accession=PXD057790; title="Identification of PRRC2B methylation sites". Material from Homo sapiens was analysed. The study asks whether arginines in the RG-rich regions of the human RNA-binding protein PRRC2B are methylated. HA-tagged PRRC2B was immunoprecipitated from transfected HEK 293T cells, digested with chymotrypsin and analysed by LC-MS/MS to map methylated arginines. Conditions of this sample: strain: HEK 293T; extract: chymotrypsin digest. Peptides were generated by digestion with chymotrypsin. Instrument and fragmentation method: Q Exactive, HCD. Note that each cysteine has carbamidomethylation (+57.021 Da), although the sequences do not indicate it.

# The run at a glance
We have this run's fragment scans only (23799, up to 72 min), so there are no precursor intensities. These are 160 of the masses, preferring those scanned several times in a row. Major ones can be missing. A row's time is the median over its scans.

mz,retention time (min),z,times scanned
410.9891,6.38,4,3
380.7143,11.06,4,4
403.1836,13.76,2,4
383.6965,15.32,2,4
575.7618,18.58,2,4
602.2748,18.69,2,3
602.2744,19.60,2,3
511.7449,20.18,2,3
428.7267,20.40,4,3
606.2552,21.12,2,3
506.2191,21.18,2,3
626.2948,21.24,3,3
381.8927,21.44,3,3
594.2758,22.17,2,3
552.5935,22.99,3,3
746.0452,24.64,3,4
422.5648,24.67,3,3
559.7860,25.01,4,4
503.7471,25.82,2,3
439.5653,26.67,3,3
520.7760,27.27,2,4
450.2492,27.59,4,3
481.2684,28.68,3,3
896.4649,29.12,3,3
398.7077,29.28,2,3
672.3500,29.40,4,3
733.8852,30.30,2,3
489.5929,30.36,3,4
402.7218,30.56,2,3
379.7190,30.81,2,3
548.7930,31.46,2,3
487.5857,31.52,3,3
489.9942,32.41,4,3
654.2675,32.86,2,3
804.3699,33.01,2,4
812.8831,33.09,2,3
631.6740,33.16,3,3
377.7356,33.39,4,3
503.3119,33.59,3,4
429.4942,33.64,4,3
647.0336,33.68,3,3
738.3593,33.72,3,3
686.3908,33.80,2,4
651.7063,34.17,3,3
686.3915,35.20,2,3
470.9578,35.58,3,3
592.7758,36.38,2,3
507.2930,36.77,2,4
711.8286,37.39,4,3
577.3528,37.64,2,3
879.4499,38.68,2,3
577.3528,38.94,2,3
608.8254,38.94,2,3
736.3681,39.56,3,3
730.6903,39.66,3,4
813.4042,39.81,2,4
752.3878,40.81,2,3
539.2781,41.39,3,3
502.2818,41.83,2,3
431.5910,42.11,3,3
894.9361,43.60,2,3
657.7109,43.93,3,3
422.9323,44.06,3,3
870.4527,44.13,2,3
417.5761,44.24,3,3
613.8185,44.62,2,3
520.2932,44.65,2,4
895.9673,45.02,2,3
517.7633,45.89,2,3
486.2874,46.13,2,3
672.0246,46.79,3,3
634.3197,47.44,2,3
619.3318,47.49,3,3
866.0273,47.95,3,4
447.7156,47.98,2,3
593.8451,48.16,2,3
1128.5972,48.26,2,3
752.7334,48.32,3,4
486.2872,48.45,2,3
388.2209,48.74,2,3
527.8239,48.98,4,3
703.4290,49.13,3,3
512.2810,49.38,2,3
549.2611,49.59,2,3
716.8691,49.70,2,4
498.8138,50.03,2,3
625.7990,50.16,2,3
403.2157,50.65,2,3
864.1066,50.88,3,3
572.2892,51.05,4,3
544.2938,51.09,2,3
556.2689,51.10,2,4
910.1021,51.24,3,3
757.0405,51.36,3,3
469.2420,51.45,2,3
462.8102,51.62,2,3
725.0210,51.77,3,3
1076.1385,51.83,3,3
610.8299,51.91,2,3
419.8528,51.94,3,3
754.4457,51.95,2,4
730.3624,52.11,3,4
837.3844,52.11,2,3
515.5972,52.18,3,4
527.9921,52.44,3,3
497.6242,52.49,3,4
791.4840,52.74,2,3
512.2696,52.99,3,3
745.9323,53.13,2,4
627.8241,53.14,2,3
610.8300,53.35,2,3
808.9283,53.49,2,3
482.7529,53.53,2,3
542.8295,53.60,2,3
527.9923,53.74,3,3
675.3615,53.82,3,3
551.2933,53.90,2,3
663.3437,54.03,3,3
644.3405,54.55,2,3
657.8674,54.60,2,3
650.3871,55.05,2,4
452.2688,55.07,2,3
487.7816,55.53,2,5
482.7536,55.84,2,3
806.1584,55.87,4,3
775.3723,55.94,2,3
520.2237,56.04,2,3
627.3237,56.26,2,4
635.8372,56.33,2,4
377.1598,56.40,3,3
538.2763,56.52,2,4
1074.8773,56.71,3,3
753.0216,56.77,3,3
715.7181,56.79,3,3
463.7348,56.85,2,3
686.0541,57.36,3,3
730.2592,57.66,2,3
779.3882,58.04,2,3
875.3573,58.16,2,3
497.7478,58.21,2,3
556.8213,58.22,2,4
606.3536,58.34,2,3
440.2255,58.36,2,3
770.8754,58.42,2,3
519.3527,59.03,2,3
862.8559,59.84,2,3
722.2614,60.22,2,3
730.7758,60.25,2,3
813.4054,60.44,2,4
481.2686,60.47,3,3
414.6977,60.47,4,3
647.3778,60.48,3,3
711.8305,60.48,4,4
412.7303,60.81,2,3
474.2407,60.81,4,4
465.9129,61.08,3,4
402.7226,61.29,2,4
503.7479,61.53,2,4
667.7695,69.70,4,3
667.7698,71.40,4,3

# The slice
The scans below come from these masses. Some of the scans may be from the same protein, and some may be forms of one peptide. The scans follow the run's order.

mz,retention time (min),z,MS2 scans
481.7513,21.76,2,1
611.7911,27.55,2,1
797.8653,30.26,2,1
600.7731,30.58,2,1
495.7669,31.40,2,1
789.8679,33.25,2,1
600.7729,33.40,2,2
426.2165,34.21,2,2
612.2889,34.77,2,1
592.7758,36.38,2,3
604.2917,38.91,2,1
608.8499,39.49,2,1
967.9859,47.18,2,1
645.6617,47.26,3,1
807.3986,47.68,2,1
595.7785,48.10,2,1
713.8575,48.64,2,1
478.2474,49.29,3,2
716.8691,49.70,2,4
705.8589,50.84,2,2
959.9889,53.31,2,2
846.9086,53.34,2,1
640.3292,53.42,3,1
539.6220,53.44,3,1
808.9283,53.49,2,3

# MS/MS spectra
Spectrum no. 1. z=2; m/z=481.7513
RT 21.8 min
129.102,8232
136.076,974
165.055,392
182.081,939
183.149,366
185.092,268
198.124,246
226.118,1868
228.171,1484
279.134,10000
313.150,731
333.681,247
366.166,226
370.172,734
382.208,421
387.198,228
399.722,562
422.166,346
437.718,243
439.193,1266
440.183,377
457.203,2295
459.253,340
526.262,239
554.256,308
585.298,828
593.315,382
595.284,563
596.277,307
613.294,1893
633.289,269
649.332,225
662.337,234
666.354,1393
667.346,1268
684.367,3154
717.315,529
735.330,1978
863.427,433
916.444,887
Ions assigned: y1 +Y 182.081, y2 +P 279.134, y3 +S 366.166, y7 735.330, y8 +K 863.427, b2 +VK 228.171, b7 684.367, y7-H2O 717.315, b7-H2O 666.354, b7-NH3 667.346, b7-H2O²⁺ 333.681, b8-H2O²⁺ 382.208, int(SP) 185.092, int(PQ-CO) 198.124, int(PQ) 226.118, int(PQS) 313.150, int(PQSG) 370.172, int(PQSGS) 457.203, int(PQSGSP) 554.256, Y immonium 136.076
Best match: VKPQSGSPY
Match probability: 0.99

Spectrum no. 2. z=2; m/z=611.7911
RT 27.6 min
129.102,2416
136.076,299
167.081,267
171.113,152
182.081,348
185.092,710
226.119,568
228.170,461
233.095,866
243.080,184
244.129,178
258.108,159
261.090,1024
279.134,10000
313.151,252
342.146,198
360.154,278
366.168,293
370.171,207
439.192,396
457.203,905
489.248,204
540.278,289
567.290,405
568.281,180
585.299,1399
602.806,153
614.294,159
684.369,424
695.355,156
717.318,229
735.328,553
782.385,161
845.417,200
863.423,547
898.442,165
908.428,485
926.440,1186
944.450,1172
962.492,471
Against scan 1, this peptide measures about 260.08 Da heavier. Recurring here: scan 1's y1, y2, y3, y7 and y8. Shifted by that mass: scan 1's b7 to 944.450 (b9 here).
Ions assigned: y1 +Y 182.081, y2 +P 279.134, y3 +S 366.168, y7 735.328, y8 +K 863.423, y9 +V 962.492, b2 +EM 261.090, b3 +V 360.154, b5 +KP 585.299, b9 944.450, y7-H2O 717.318, y8-H2O 845.417, b2-H2O 243.080, b3-H2O 342.146, b5-H2O 567.290, b5-NH3 568.281, b6-H2O 695.355, b7-H2O 782.385, b9-H2O 926.440, a2 233.095, int(SP-H2O) 167.081, int(SP) 185.092, int(PQ) 226.119, int(VK) 228.170, int(PQS) 313.151, int(PQSG) 370.171, int(PQSGS) 457.203, Y immonium 136.076
Best match: EMVKPQSGSPY
Match probability: 0.99

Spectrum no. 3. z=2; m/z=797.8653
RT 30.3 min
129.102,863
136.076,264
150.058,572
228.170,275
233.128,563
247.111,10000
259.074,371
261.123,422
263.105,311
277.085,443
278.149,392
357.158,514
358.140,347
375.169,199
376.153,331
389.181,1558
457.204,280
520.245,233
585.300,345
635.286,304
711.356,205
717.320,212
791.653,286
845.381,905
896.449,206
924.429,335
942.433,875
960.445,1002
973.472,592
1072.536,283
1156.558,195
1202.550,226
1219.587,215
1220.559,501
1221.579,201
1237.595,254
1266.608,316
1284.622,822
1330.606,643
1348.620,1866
Ions assigned: y1 +M 150.058, y2 +P 247.111, y3 +Q 375.169, y5 +PY 635.286, y11 1219.587, b2 +EM[+15.9949] 277.085, b3 +V 376.153, b9 960.445, b11 +PY 1220.559, b12 +Q 1348.620, y3-H2O 357.158, b2-H2O 259.074, b3-H2O 358.140, b9-CH4SO 896.449, b9-H2O 942.433, b10-H2O²⁺ 520.245, b11-CH4SO 1156.558, b11-H2O 1202.550, b12-CH4SO 1284.622, b12-H2O 1330.606, int(VK) 228.170, int(PY-CO) 233.128, int(PY) 261.123, int(PYQ) 389.181, int(PQSGS) 457.204, Y immonium 136.076
Best match: EM[+15.9949]VKPQSGSPYQPM
Match probability: 0.90

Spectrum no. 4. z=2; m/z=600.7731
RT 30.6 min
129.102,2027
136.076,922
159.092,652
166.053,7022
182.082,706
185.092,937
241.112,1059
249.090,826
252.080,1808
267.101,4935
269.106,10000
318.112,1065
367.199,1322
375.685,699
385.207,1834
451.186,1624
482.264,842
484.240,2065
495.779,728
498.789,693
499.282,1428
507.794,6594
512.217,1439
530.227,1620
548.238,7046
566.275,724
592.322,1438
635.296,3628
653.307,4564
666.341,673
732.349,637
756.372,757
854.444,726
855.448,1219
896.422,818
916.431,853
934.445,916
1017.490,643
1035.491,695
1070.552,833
Ions assigned: y1 +M[+15.9949] 166.053, y2 +T 267.101, y4 +PS 451.186, y5 +P 548.238, b2 +MH 269.106, b5 +PSL 566.275, b6 +S 653.307, b7²⁺ +P 375.685, b9 +PS 934.445, b10 +T 1035.491, y2-H2O 249.090, y5-CH4SO 484.240, y5-H2O 530.227, b6-H2O 635.296, b7-H2O 732.349, b9-H2O 916.431, b10-H2O 1017.490, a2 241.112, int(PS) 185.092, int(PSLS) 385.207, int(PSLSP) 482.264
Best match: MHPSLSPPSTM[+15.9949]
Match probability: 0.99

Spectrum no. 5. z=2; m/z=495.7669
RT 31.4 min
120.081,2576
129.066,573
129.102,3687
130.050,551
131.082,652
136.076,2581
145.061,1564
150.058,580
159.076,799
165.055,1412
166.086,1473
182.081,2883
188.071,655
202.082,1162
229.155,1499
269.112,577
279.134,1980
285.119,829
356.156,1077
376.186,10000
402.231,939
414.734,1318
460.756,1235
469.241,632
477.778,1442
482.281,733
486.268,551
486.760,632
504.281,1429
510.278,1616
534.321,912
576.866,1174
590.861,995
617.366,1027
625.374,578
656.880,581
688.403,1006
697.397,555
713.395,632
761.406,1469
Ions assigned: y1 +Y 182.081, y2 +P 279.134, y3 +P 376.186, y4 +K 504.281, y5 +L 617.366, y6 +A 688.403, b2 +SG 145.061, b3 +G 202.082, y4-H2O 486.268, y8-H2O²⁺ 414.734, b4-H2O 285.119, b5-H2O 356.156, b6-H2O 469.241, p-H2O²⁺ 486.760, int(GT-CO) 131.082, int(GT) 159.076, Y immonium 136.076
Best match: SGGTALKPPY
Match probability: 0.99

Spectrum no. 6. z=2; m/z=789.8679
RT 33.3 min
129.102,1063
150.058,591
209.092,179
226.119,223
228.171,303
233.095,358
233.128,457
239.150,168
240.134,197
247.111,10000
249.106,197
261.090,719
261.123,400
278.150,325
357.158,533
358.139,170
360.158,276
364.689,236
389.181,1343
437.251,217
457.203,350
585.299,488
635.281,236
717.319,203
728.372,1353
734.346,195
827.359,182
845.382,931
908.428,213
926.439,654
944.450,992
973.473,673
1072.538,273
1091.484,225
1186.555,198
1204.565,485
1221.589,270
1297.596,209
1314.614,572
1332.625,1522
Relative to scan 3, the neutral mass is about 15.99 Da lighter. Shared peaks include scan 3's y1, y2 and y5. Shifted by that mass: scan 3's b2 to 261.090, b3 to 360.158, b9 to 944.450, b11 to 1204.565, b12 to 1332.625.
Ions assigned: y1 +M 150.058, y2 +P 247.111, y5 +PYQ 635.281, y10 1091.484, b2 +EM 261.090, b3 +V 360.158, b9 944.450, b11 +PY 1204.565, b12 +Q 1332.625, y3-H2O 357.158, y3-NH3 358.139, b9-H2O 926.439, b11-H2O 1186.555, b12-H2O 1314.614, a2 233.095, int(PQ) 226.119, int(VK) 228.171, int(PY-CO) 233.128, int(PY) 261.123, int(PYQ) 389.181, int(PQSGS) 457.203
Best match: EMVKPQSGSPYQPM
Match probability: 0.99

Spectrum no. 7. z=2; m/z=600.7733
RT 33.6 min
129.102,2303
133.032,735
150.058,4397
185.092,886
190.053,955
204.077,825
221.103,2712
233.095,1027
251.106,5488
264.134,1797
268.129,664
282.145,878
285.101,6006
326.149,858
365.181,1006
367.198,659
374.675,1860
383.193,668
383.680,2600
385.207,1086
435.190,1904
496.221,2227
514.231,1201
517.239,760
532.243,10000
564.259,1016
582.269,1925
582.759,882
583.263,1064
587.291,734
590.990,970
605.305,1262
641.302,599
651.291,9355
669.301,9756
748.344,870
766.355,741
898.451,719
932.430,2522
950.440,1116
Ions assigned: y1 +M 150.058, y2 +T 251.106, y4 +PS 435.190, y5 +P 532.243, b2 +M[+15.9949]H 285.101, b5 +PSL 582.269, b6 +S 669.301, b7 +P 766.355, b7²⁺ 383.680, b9 +PS 950.440, y2-H2O 233.095, y5-H2O 514.231, b2-CH4SO 221.103, b5-H2O 564.259, b6-CH4SO 605.305, b6-H2O 651.291, b6-H2O²⁺ 326.149, b7-H2O 748.344, b7-H2O²⁺ 374.675, b9-H2O 932.430, b10-H2O²⁺ 517.239, a6 641.302, int(PS) 185.092, int(SPP-H2O) 264.134, int(SPP) 282.145, int(PPST) 383.193, int(PSLS) 385.207
Best match: M[+15.9949]HPSLSPPSTM
Match probability: 0.98

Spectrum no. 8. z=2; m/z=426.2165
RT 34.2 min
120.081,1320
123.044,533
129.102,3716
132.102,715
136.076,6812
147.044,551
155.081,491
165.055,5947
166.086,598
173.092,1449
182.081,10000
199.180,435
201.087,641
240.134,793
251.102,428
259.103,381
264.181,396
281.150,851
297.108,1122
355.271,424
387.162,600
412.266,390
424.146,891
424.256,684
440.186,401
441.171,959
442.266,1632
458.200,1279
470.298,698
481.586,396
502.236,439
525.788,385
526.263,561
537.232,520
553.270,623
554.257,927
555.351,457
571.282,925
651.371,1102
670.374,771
Ions assigned: y1 +Y 182.081, y2 +V 281.150, b3 +SGN 259.103, b4 +Q 387.162, b5 +A 458.200, b6 +L 571.282, b5-H2O 440.186, b5-NH3 441.171, b6-H2O 553.270, b6-NH3 554.257, Y immonium 136.076
Best match: SGNQALVY
Match probability: 0.99

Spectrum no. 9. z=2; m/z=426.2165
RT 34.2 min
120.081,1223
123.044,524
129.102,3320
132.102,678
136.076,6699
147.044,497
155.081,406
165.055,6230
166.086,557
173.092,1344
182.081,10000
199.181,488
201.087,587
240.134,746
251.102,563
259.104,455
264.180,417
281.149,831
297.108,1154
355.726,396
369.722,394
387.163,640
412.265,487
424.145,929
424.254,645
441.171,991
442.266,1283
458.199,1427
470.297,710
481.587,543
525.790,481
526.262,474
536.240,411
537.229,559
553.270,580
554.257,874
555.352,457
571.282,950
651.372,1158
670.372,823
Same precursor as scan 8 and at about the same time. Shared peaks include that scan's b3, b4, b5, b6, y1 and y2.
Ions assigned: y1 +Y 182.081, y2 +V 281.149, b3 +SGN 259.104, b4 +Q 387.163, b5 +A 458.199, b6 +L 571.282, b5-NH3 441.171, b6-H2O 553.270, b6-NH3 554.257, Y immonium 136.076
Best match: SGNQALVY
Match probability: 0.98

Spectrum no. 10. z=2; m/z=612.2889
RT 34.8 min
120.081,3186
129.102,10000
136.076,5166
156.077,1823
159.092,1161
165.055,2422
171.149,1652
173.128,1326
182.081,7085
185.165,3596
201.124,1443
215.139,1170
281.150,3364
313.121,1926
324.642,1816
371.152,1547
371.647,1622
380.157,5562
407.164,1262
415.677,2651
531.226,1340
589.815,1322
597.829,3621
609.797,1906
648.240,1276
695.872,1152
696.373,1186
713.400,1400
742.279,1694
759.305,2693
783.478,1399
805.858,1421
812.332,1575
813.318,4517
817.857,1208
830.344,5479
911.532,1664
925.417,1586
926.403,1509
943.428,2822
Relative to scan 8, this peptide measures about 372.14 Da heavier. The peaks in common include scan 8's y1 and y2. Shifted by that mass: scan 8's b4 to 759.305 (b7 here), b5 to 830.344 (b8 here), b6 to 943.428 (b9 here).
Ions assigned: y1 +Y 182.081, y2 +V 281.150, b7 759.305, b8 +A 830.344, b9 +L 943.428, b7-NH3 742.279, b8-H2O 812.332, b8-NH3 813.318, b9-H2O 925.417, b9-NH3 926.403, Y immonium 136.076
Best match: QPM[+15.9949]SGNQALVY
Match probability: 0.90

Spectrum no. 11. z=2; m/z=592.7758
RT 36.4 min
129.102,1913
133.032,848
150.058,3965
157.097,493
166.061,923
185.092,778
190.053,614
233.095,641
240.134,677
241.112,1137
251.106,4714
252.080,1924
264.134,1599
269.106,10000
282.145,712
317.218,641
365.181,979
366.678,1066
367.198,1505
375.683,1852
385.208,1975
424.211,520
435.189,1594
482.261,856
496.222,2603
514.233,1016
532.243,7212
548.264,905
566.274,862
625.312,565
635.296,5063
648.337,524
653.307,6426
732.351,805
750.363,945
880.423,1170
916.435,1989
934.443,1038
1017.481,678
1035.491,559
Relative to scan 4, the neutral mass is about 15.99 Da lighter. The peaks in common include that scan's b2, b5, b6, b7²⁺, b9 and b10. Shifted by that mass: that scan's y1 to 150.058, y2 to 251.106, y4 to 435.189, y5 to 532.243.
Ions assigned: y1 +M 150.058, y2 +T 251.106, y4 +PS 435.189, y5 +P 532.243, y7 +LS 732.351, y9 +PS 916.435, b2 +MH 269.106, b5 +PSL 566.274, b6 +S 653.307, b7 +P 750.363, b7²⁺ 375.683, b8²⁺ +P 424.211, b9 +S 934.443, b10 +T 1035.491, y2-H2O 233.095, y5-H2O 514.233, b5-H2O 548.264, b6-H2O 635.296, b7-H2O²⁺ 366.678, b10-H2O 1017.481, a2 241.112, a6 625.312, int(PS-CO) 157.097, int(PS) 185.092, int(SPP-H2O) 264.134, int(SPP) 282.145, int(PSLS) 385.208, int(PSLSP) 482.261
Best match: MHPSLSPPSTM
Match probability: 0.99

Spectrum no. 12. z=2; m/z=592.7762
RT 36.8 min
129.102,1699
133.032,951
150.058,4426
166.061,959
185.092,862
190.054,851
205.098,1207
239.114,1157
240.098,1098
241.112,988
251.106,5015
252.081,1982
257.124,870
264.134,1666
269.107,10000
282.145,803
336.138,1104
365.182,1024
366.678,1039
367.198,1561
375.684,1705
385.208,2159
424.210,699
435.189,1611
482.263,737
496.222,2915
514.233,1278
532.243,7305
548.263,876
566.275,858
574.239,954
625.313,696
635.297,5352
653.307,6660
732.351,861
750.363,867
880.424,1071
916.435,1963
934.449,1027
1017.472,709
Same precursor as scan 11 and at about the same time. The peaks in common include that scan's b7²⁺, b8²⁺, b9, y1, y2, y4, y5 and y9.
Ions assigned: y1 +M 150.058, y2 +T 251.106, y4 +PS 435.189, y5 +P 532.243, y9 916.435, b2 +MH 269.107, b5 +PSL 566.275, b6 +S 653.307, b7 +P 750.363, b7²⁺ 375.684, b8²⁺ +P 424.210, b9 +S 934.449, y5-H2O 514.233, b5-H2O 548.263, b6-H2O 635.297, b7-H2O²⁺ 366.678, b10-H2O 1017.472, a2 241.112, a6 625.313, int(PS) 185.092, int(SPP-H2O) 264.134, int(SPP) 282.145, int(PSLS) 385.208, int(PSLSP) 482.263
Best match: MHPSLSPPSTM
Match probability: 0.99

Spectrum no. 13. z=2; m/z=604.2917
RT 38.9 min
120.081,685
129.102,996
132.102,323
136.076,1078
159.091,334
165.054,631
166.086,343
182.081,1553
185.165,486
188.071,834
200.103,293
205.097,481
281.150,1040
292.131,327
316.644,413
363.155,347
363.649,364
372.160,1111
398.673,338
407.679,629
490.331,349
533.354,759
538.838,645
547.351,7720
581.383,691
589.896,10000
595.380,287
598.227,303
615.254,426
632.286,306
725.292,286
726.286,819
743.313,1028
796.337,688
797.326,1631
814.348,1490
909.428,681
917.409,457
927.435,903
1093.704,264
Relative to scan 10, this peptide measures about 15.99 Da lighter. Recurring here: that scan's y1 and y2. Shifted by that mass: that scan's b7 to 743.313, b8 to 814.348, b9 to 927.435.
Ions assigned: y1 +Y 182.081, y2 +V 281.150, b6 615.254, b7 +Q 743.313, b8 +A 814.348, b9 +L 927.435, b6-NH3 598.227, b7-NH3 726.286, b8-H2O 796.337, b8-NH3 797.326, b9-H2O 909.428, Y immonium 136.076
Best match: QPMSGNQALVY
Match probability: 0.99

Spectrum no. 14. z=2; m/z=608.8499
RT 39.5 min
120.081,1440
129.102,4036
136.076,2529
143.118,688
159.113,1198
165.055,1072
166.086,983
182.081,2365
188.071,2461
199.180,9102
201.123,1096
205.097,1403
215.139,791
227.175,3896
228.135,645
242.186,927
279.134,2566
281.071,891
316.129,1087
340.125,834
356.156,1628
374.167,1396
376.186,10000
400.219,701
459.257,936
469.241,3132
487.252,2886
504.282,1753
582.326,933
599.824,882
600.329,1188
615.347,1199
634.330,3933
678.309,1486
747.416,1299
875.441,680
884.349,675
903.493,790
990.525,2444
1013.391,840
Against scan 5, this peptide measures about 226.17 Da heavier. Shared peaks include scan 5's y1, y2, y3 and y4.
Ions assigned: y1 +Y 182.081, y2 +P 279.134, y3 +P 376.186, y4 +K 504.282, y9 903.493, y10 +S 990.525, b2 +IL 227.175, b7 600.329, y4-NH3 487.252, b7-H2O 582.326, a2 199.180, int(LS) 201.123, int(LK) 242.186, Y immonium 136.076
Best match: ILSGGTALKPPY
Match probability: 0.99

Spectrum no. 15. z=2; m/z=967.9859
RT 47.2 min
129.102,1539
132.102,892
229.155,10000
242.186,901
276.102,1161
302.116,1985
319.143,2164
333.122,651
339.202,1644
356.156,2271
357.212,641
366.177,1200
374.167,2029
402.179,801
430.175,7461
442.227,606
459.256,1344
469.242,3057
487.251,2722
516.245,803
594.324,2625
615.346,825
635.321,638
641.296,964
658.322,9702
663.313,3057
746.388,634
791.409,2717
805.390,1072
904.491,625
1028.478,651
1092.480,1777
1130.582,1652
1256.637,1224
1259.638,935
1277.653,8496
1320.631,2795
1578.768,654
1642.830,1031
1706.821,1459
Ions assigned: y1 +L 132.102, y2 +P 229.155, y3 +Q 357.212, y6 +PGM[+15.9949] 658.322, y7 +F 805.390, y12 1320.631, b5 374.167, b6 +L 487.251, b7 +K 615.346, b12 1130.582, b13 +F 1277.653, b16 +PGM[+15.9949] 1578.768, b17 +Q 1706.821, y3-H2O 339.202, y6-CH4SO 594.324, y6-NH3 641.296, y12-CH4SO 1256.637, b5-H2O 356.156, b6-H2O 469.242, b13-H2O 1259.638, b17-CH4SO 1642.830, a6 459.256, int(LK) 242.186, int(M[+15.9949]Q) 276.102, int(PGM[+15.9949]) 302.116, int(GM[+15.9949]Q) 333.122, int(PGM[+15.9949]Q) 430.175, int(PPYSA) 516.245, int(PPYSAF) 663.313
Best match: SGGTALKPPYSAFPGM[+15.9949]QPL
Match probability: 0.85
Next best: SGGTALKPPYSAFP[+15.9949]GMQPL (0.05)
The site of the modification is ambiguous.

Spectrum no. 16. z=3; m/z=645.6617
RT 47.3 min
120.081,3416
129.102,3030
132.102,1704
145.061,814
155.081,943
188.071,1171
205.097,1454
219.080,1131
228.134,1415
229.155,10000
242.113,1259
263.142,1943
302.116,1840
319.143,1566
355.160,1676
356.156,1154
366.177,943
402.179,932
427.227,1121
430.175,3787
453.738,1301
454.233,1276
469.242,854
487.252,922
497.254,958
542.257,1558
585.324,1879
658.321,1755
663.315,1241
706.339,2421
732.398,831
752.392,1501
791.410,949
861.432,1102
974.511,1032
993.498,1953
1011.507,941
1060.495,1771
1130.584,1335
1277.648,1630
The same neutral mass as scan 15, in a different charge state and at about the same time. Shared peaks include scan 15's b6, b12, b13, y1, y2 and y6.
Ions assigned: y1 +L 132.102, y2 +P 229.155, y6 658.321, b2 +SG 145.061, b6 487.252, b12 1130.584, b13 +F 1277.648, b5-H2O 356.156, b6-H2O 469.242, int(PGM[+15.9949]) 302.116, int(PGM[+15.9949]Q) 430.175, int(PPYSAF) 663.315, F immonium 120.081
Best match: SGGTALKPPYSAFPGM[+15.9949]QPL
Match probability: 0.85

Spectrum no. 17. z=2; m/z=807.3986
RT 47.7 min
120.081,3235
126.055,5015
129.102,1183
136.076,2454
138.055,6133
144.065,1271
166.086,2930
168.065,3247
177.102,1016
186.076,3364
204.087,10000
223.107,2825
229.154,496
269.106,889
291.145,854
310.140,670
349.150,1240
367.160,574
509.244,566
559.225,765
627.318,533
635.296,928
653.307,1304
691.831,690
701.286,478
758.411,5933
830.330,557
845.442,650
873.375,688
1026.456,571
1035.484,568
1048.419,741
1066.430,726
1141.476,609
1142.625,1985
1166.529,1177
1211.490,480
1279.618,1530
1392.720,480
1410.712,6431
Ions assigned: y7 758.411, y8 +S 845.442, b2 +MH 269.106, b6 653.307, b10 1035.484, b11 +M 1166.529, b12 +I 1279.618, b6-H2O 635.296, b10-H2O²⁺ 509.244, oxonium HexNAc fragment 138.055, oxonium HexNAc fragment 144.065, oxonium HexNAc-2H2O 168.065, oxonium HexNAc-H2O 186.076, oxonium HexNAc 204.087, Y0 1410.712, int(PPSTMI) 627.318
Best match: MHPSLSPPSTMIL + O-linked sugar of composition HexNAc1 (+203.079 Da) (site open)
Match probability: 0.90

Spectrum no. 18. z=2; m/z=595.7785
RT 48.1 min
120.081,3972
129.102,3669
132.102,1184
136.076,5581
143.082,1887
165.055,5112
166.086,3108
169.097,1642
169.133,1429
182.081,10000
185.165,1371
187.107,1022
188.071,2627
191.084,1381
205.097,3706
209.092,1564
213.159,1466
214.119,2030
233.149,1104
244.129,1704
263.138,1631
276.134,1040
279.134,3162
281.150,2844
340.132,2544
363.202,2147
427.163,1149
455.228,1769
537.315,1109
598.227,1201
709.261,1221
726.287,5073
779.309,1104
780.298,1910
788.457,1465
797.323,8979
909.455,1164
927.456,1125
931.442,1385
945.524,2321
Relative to scan 13, this peptide measures about 17.03 Da lighter. Recurring here: scan 13's y1 and y2. Moved by the same mass: that scan's b6 to 598.227, b7 to 726.287, b8 to 797.323.
Ions assigned: y1 +Y 182.081, y2 +V 281.150, b2 +[-17.0265]-QP 209.092, b3 +M 340.132, b4 +S 427.163, b6 +GN 598.227, b7 +Q 726.287, b8 +A 797.323, y2-H2O 263.138, b2-H2O 191.084, b7-NH3 709.261, b8-H2O 779.309, b8-NH3 780.298, int(LV-CO) 185.165, int(LV) 213.159, Y immonium 136.076
Best match: [-17.0265]-QPMSGNQALVY
Match probability: 0.99

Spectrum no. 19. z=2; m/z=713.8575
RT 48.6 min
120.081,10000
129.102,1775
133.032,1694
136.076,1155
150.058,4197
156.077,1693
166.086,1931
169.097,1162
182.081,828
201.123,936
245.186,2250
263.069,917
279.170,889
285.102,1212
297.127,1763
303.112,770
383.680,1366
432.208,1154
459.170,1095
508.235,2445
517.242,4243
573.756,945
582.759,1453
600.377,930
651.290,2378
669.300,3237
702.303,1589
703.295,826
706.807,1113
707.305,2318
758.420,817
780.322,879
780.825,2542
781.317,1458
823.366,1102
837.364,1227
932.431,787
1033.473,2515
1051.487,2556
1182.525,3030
Relative to scan 7, this peptide measures about 226.17 Da heavier. Shared peaks include scan 7's b2, b6 and b7²⁺. Shifted by that mass: scan 7's y5 to 758.420 (y7 here).
Ions assigned: y2 +IL 245.186, y7 758.420, b2 +M[+15.9949]H 285.102, b6 669.300, b7²⁺ +P 383.680, b8²⁺ +P 432.208, b10 +ST 1051.487, b11 +M 1182.525, b6-H2O 651.290, b9-H2O 932.431, b10-H2O 1033.473, b10-H2O²⁺ 517.242, b11-H2O²⁺ 582.759
Best match: M[+15.9949]HPSLSPPSTMIL
Match probability: 0.95

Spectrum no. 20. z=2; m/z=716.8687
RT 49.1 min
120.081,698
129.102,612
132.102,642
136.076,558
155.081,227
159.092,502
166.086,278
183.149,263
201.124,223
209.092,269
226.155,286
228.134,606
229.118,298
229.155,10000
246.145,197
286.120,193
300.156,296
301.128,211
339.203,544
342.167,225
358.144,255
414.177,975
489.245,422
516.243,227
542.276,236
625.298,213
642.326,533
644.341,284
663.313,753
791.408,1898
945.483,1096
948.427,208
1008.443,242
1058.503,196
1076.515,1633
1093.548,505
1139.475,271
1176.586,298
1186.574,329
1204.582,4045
Relative to scan 15, this peptide measures about 502.23 Da lighter. Shared peaks include scan 15's y1 and y2. Moved by the same mass: that scan's b16 to 1076.515 (b10 here), b17 to 1204.582 (b11 here).
Ions assigned: y1 +L 132.102, y2 +P 229.155, y6 642.326, b2 +KP 226.155, b6 644.341, b7 +F 791.408, b9 +PG 945.483, b10 +M 1076.515, b11 +Q 1204.582, y3-H2O 339.203, y6-NH3 625.298, b10-H2O 1058.503, b11-H2O 1186.574, a11 1176.586, int(PG) 155.081, int(PGM) 286.120, int(PGMQ) 414.177, int(PPYSA) 516.243, int(PPYSAF) 663.313, F immonium 120.081, Y immonium 136.076
Best match: KPPYSAFPGMQPL
Match probability: 0.99

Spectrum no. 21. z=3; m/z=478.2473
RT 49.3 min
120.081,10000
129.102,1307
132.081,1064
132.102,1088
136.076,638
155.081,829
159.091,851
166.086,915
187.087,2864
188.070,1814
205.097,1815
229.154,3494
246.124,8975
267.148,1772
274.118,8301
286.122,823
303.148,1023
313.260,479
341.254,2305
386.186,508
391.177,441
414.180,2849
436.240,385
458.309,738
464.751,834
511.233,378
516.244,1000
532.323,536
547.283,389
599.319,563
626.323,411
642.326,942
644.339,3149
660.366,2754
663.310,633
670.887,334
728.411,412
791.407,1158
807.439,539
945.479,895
Same neutral mass as scan 20, at another charge and at about the same time. Recurring here: scan 20's b6, b7, b9, y1, y2 and y6.
Ions assigned: y1 +L 132.102, y2 +P 229.154, y6 642.326, b6 644.339, b7 +F 791.407, b9 +PG 945.479, b6-H2O 626.323, int(PGM) 286.122, int(PGMQ) 414.180, int(PGMQP) 511.233, int(PPYSA) 516.244, int(PPYSAF) 663.310, F immonium 120.081, Y immonium 136.076
Best match: KPPYSAFPGMQPL
Match probability: 0.90

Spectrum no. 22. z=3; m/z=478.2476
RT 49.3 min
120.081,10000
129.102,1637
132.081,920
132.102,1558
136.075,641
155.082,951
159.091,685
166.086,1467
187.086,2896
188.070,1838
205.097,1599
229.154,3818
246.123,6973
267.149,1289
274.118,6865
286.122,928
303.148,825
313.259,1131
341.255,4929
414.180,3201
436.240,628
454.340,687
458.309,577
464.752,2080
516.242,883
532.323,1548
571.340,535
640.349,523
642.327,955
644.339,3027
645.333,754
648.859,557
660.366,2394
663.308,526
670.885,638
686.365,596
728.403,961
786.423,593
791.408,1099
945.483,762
Same precursor as scan 21 and at about the same time. Recurring here: that scan's b6, b7, b9, y1, y2 and y6.
Ions assigned: y1 +L 132.102, y2 +P 229.154, y6 642.327, b6 644.339, b7 +F 791.408, b9 +PG 945.483, int(PGM) 286.122, int(PGMQ) 414.180, int(PPYSA) 516.242, F immonium 120.081, Y immonium 136.075
Best match: KPPYSAFPGMQPL
Match probability: 0.90

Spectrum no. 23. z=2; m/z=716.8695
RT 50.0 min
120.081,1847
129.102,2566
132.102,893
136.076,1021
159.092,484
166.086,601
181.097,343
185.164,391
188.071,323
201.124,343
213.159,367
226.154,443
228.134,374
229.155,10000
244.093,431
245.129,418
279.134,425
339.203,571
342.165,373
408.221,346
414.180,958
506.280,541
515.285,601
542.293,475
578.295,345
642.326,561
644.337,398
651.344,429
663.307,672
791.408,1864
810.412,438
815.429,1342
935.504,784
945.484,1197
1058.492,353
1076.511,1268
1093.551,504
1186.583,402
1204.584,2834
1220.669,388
The same precursor as scan 20. The peaks in common include that scan's b6, b7, b9, b10, b11, y1, y2 and y6.
Ions assigned: y1 +L 132.102, y2 +P 229.155, y6 642.326, b2 +KP 226.154, b6 644.337, b7 +F 791.408, b9 +PG 945.484, b10 +M 1076.511, b11 +Q 1204.584, y3-H2O 339.203, b11-H2O 1186.583, int(FP) 245.129, int(PGMQ) 414.180, F immonium 120.081, Y immonium 136.076
Best match: KPPYSAFPGMQPL
Match probability: 0.99

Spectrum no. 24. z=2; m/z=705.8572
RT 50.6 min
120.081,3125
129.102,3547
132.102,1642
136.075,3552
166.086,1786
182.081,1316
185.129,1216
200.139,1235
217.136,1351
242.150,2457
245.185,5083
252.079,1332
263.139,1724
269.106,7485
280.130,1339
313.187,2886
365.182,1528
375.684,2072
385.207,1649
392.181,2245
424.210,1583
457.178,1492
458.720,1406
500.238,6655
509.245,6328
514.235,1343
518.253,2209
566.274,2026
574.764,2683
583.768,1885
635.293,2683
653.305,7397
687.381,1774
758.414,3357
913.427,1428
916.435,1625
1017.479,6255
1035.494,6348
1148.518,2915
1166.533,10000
Compared with scan 19, this peptide measures about 16.00 Da lighter. Shared peaks include that scan's y2 and y7. Shifted by that mass, divided by the ion's charge: that scan's b2 to 269.106, b6 to 653.305, b7²⁺ to 375.684, b8²⁺ to 424.210, b10 to 1035.494.
Ions assigned: y1 +L 132.102, y2 +I 245.185, y7 758.414, b2 +MH 269.106, b5 +PSL 566.274, b6 +S 653.305, b7²⁺ +P 375.684, b8²⁺ +P 424.210, b10 +ST 1035.494, b10²⁺ 518.253, b11 +M 1166.533, b11²⁺ 583.768, b6-H2O 635.293, b9-H2O 916.435, b9-H2O²⁺ 458.720, b10-H2O 1017.479, b10-H2O²⁺ 509.245, b11-H2O 1148.518, b11-H2O²⁺ 574.764, int(PSLS) 385.207, int(PPSTM) 514.235
Best match: MHPSLSPPSTMIL
Match probability: 0.99

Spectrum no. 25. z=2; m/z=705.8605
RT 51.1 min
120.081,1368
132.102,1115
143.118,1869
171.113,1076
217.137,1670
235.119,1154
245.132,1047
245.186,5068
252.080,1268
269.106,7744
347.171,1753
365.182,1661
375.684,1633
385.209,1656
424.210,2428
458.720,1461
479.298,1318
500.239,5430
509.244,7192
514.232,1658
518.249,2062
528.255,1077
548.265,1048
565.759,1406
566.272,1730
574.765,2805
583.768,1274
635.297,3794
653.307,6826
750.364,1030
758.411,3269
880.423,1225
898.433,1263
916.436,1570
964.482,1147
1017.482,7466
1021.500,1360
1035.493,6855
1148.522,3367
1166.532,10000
The same precursor as scan 24 and at about the same time. The peaks in common include scan 24's b8²⁺, b10, b10²⁺, b11, b11²⁺, y1, y2 and y7.
Ions assigned: y1 +L 132.102, y2 +I 245.186, y7 758.411, b2 +MH 269.106, b5 +PSL 566.272, b6 +S 653.307, b7 +P 750.364, b7²⁺ 375.684, b8²⁺ +P 424.210, b10 +ST 1035.493, b10²⁺ 518.249, b11 +M 1166.532, b11²⁺ 583.768, b5-H2O 548.265, b6-H2O 635.297, b9-H2O 916.436, b9-H2O²⁺ 458.720, b10-H2O 1017.482, b10-H2O²⁺ 509.244, b11-H2O 1148.522, b11-H2O²⁺ 574.765, int(MI-CO) 217.137, int(HP) 235.119, int(MI) 245.132, int(PSLS) 385.209, int(PPSTM) 514.232
Best match: MHPSLSPPSTMIL
Match probability: 0.99

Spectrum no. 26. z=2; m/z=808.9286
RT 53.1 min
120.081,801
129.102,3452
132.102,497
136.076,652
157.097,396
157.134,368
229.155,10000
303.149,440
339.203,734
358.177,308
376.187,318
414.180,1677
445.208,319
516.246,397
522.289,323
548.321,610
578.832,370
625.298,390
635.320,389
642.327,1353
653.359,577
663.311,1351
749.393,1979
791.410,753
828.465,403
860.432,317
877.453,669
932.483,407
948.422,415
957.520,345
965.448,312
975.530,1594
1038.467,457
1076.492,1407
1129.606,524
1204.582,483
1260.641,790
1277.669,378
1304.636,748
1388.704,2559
Relative to scan 23, the neutral mass is about 184.12 Da heavier. Shared peaks include that scan's y1, y2 and y6. Shifted by that mass: scan 23's b6 to 828.465 (b8 here), b7 to 975.530 (b9 here), b9 to 1129.606 (b11 here), b10 to 1260.641 (b12 here), b11 to 1388.704 (b13 here).
Ions assigned: y1 +L 132.102, y2 +P 229.155, y6 642.327, y8 +AF 860.432, y12 1304.636, b8 828.465, b9 +F 975.530, b11 +PG 1129.606, b12 +M 1260.641, b13 +Q 1388.704, y3-H2O 339.203, y6-NH3 625.298, b9-H2O 957.520, a2 157.134, int(PPY) 358.177, int(PGMQ) 414.180, int(PPYS) 445.208, int(PPYSA) 516.246, int(PPYSAF) 663.311, F immonium 120.081, Y immonium 136.076
Best match: ALKPPYSAFPGMQPL
Match probability: 0.99

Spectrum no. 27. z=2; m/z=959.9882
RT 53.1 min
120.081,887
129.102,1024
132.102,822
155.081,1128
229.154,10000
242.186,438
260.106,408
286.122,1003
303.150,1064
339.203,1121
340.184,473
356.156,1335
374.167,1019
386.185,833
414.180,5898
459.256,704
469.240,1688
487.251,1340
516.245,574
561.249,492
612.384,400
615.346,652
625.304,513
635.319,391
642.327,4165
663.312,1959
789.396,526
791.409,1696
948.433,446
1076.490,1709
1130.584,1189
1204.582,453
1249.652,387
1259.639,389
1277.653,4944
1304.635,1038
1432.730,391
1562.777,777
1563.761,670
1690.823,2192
Relative to scan 15, this peptide measures about 16.00 Da lighter. The peaks in common include that scan's b5, b6, b7, b12, b13, y1 and y2. Shifted by that mass: scan 15's b16 to 1562.777, b17 to 1690.823, y6 to 642.327, y7 to 789.396, y12 to 1304.635.
Ions assigned: y1 +L 132.102, y2 +P 229.154, y6 642.327, y7 +F 789.396, y12 1304.635, y13 +K 1432.730, b5 374.167, b6 +L 487.251, b7 +K 615.346, b12 1130.584, b13 +F 1277.653, b16 +PGM 1562.777, b17 +Q 1690.823, y3-H2O 339.203, y3-NH3 340.184, y6-NH3 625.304, b5-H2O 356.156, b6-H2O 469.240, b13-H2O 1259.639, a6 459.256, a13 1249.652, int(PG) 155.081, int(LK) 242.186, int(MQ) 260.106, int(PGM) 286.122, int(PGMQ) 414.180, int(PPYSA) 516.245, int(PPYSAF) 663.312, F immonium 120.081
Best match: SGGTALKPPYSAFPGMQPL
Match probability: 0.90

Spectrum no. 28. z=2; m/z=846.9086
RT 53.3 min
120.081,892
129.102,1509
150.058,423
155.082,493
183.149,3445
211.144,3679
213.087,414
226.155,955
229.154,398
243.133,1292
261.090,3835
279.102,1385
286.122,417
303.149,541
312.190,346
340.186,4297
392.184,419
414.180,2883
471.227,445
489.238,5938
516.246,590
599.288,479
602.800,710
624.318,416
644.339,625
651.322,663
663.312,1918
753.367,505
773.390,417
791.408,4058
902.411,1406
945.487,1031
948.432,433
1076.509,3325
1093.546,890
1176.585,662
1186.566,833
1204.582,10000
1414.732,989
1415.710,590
Against scan 23, this peptide measures about 260.08 Da heavier. Shared peaks include scan 23's b2, b6, b7, b9 and b11. Shifted by that mass: that scan's y1 to 392.184 (y3 here), y2 to 489.238 (y4 here), y6 to 902.411 (y8 here).
Ions assigned: y1 +M 150.058, y2 +E 279.102, y3 +L 392.184, y4 +P 489.238, y8 902.411, b2 +KP 226.155, b6 644.339, b7 +F 791.408, b9 +PG 945.487, b11 +MQ 1204.582, b11²⁺ 602.800, b12²⁺ +P 651.322, y2-H2O 261.090, y4-H2O 471.227, y5-H2O 599.288, b7-H2O 773.390, b11-H2O 1186.566, a11 1176.585, int(PG) 155.082, int(PL-CO) 183.149, int(PL) 211.144, int(LE) 243.133, int(PGM) 286.122, int(PLE) 340.186, int(PGMQ) 414.180, int(PPYSA) 516.246, int(PGMQPL) 624.318, int(PPYSAF) 663.312, F immonium 120.081
Best match: KPPYSAFPGMQPLEM
Match probability: 0.99

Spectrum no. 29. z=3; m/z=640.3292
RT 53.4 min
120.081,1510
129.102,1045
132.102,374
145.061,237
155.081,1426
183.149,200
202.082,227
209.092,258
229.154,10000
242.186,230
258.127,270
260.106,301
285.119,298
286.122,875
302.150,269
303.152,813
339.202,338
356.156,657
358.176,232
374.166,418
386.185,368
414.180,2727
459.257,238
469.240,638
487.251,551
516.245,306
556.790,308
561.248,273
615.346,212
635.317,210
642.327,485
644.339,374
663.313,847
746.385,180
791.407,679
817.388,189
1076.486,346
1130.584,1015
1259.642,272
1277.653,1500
The same neutral mass as scan 27, at another charge and at about the same time. Shared peaks include scan 27's b5, b6, b7, b12, b13, y1, y2 and y6.
Ions assigned: y1 +L 132.102, y2 +P 229.154, y6 642.327, b2 +SG 145.061, b3 +G 202.082, b5 +TA 374.166, b6 +L 487.251, b7 +K 615.346, b12 1130.584, b13 +F 1277.653, y3-H2O 339.202, b4-H2O 285.119, b5-H2O 356.156, b6-H2O 469.240, b12-H2O²⁺ 556.790, b13-H2O 1259.642, a6 459.257, int(PG) 155.081, int(LK) 242.186, int(MQ) 260.106, int(PGM) 286.122, int(FPG) 302.150, int(PPY) 358.176, int(PGMQ) 414.180, int(PPYSA) 516.245, int(PPYSAF) 663.313, F immonium 120.081
Best match: SGGTALKPPYSAFPGMQPL
Match probability: 0.99

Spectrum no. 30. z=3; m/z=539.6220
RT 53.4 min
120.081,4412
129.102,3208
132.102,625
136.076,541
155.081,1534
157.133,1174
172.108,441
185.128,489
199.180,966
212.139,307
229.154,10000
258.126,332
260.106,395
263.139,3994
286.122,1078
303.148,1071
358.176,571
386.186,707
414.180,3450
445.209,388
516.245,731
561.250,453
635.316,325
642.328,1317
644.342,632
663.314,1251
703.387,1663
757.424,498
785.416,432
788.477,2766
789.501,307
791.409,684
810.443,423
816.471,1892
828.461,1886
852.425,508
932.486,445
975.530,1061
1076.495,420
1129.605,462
The same neutral mass as scan 26, in a different charge state and at about the same time. Shared peaks include that scan's b8, b9, b11, y1, y2 and y6.
Ions assigned: y1 +L 132.102, y2 +P 229.154, y6 642.328, b2 +AL 185.128, b7 757.424, b8 +A 828.461, b9 +F 975.530, b11 +PG 1129.605, b8-H2O 810.443, a2 157.133, int(PG) 155.081, int(MQ) 260.106, int(PGM) 286.122, int(PPY) 358.176, int(PGMQ) 414.180, int(PPYS) 445.209, int(PPYSA) 516.245, int(PPYSAF) 663.314, F immonium 120.081, Y immonium 136.076
Best match: ALKPPYSAFPGMQPL
Match probability: 0.99

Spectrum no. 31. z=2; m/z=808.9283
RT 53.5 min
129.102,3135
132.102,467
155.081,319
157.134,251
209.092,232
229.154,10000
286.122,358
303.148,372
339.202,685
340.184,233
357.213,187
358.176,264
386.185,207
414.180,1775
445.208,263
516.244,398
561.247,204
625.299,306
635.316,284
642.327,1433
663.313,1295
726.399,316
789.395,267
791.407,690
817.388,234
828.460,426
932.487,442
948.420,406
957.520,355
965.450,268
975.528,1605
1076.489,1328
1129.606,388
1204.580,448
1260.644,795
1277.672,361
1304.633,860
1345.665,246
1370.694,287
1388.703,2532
The same precursor as scan 26 and at about the same time. The peaks in common include scan 26's b9, b11, b12, b13, y1, y2, y6 and y12.
Ions assigned: y1 +L 132.102, y2 +P 229.154, y3 +Q 357.213, y6 +PGM 642.327, y7 +F 789.395, y12 1304.633, b8 828.460, b9 +F 975.528, b11 +PG 1129.606, b12 +M 1260.644, b13 +Q 1388.703, y3-H2O 339.202, y3-NH3 340.184, y6-NH3 625.299, b9-H2O 957.520, b13-H2O 1370.694, a2 157.134, int(PG) 155.081, int(PGM) 286.122, int(PPY) 358.176, int(PGMQ) 414.180, int(PPYS) 445.208, int(PPYSA) 516.244, int(PPYSAF) 663.313
Best match: ALKPPYSAFPGMQPL
Match probability: 0.99

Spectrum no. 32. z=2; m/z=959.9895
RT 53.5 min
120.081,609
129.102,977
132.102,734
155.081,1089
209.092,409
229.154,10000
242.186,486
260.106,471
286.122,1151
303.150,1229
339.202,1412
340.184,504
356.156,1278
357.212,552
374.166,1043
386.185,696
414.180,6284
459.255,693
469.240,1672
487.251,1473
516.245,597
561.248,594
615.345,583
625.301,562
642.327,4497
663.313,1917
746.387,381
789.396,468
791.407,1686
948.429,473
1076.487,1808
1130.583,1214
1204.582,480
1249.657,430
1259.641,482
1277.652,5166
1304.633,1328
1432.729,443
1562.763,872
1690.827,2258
The same neutral mass as scan 29, in a different charge state and at about the same time. Shared peaks include that scan's b5, b6, b7, b12, b13, y1, y2 and y6.
Ions assigned: y1 +L 132.102, y2 +P 229.154, y3 +Q 357.212, y6 +PGM 642.327, y7 +F 789.396, y12 1304.633, y13 +K 1432.729, b5 374.166, b6 +L 487.251, b7 +K 615.345, b12 1130.583, b13 +F 1277.652, b16 +PGM 1562.763, b17 +Q 1690.827, y3-H2O 339.202, y3-NH3 340.184, y6-NH3 625.301, b5-H2O 356.156, b6-H2O 469.240, b13-H2O 1259.641, a6 459.255, a13 1249.657, int(PG) 155.081, int(LK) 242.186, int(MQ) 260.106, int(PGM) 286.122, int(PGMQ) 414.180, int(PPYSA) 516.245, int(PPYSAF) 663.313, F immonium 120.081
Best match: SGGTALKPPYSAFPGMQPL
Match probability: 0.90

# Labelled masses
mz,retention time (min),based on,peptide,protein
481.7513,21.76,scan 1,VKPQSGSPY,PRRC2B
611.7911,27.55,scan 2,EMVKPQSGSPY,PRRC2B
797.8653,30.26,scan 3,EM[+15.9949]VKPQSGSPYQPM,PRRC2B
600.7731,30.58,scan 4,MHPSLSPPSTM[+15.9949],PRRC2B
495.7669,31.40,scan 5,SGGTALKPPY,PRRC2B
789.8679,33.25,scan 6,EMVKPQSGSPYQPM,PRRC2B
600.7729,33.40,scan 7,M[+15.9949]HPSLSPPSTM,PRRC2B
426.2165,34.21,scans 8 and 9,SGNQALVY,PRRC2B
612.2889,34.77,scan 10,QPM[+15.9949]SGNQALVY,PRRC2B
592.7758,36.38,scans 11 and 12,MHPSLSPPSTM,PRRC2B
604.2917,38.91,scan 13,QPMSGNQALVY,PRRC2B
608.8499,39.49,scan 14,ILSGGTALKPPY,PRRC2B
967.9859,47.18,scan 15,SGGTALKPPYSAFPGM[+15.9949]QPL (site uncertain),PRRC2B
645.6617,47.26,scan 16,SGGTALKPPYSAFPGM[+15.9949]QPL,PRRC2B
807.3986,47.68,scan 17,MHPSLSPPSTMIL with O-linked sugar of composition HexNAc1 (+203.079 Da); the site is not settled,PRRC2B
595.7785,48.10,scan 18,[-17.0265]-QPMSGNQALVY,PRRC2B
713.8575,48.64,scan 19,M[+15.9949]HPSLSPPSTMIL,PRRC2B
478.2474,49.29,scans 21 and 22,KPPYSAFPGMQPL,PRRC2B
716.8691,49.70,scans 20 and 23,KPPYSAFPGMQPL,PRRC2B
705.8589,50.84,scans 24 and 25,MHPSLSPPSTMIL,PRRC2B
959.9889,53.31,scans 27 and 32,SGGTALKPPYSAFPGMQPL,PRRC2B
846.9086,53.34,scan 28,KPPYSAFPGMQPLEM,PRRC2B
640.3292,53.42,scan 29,SGGTALKPPYSAFPGMQPL,PRRC2B
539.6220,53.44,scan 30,ALKPPYSAFPGMQPL,PRRC2B
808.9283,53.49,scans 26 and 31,ALKPPYSAFPGMQPL,PRRC2B

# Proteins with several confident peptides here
- Scans 1, 2, 3, 4, 5, 6, 7, 8, 9, 10, 11, 12, 13, 14, 15, 16, 17, 18, 19, 20, 21, 22, 23, 24, 25, 26, 27, 28, 29, 30, 31 and 32: 13 peptides of Protein PRRC2B (PRRC2B, Q5JSZ5). These scans cover residues 2000-2053 of its 2229 residues.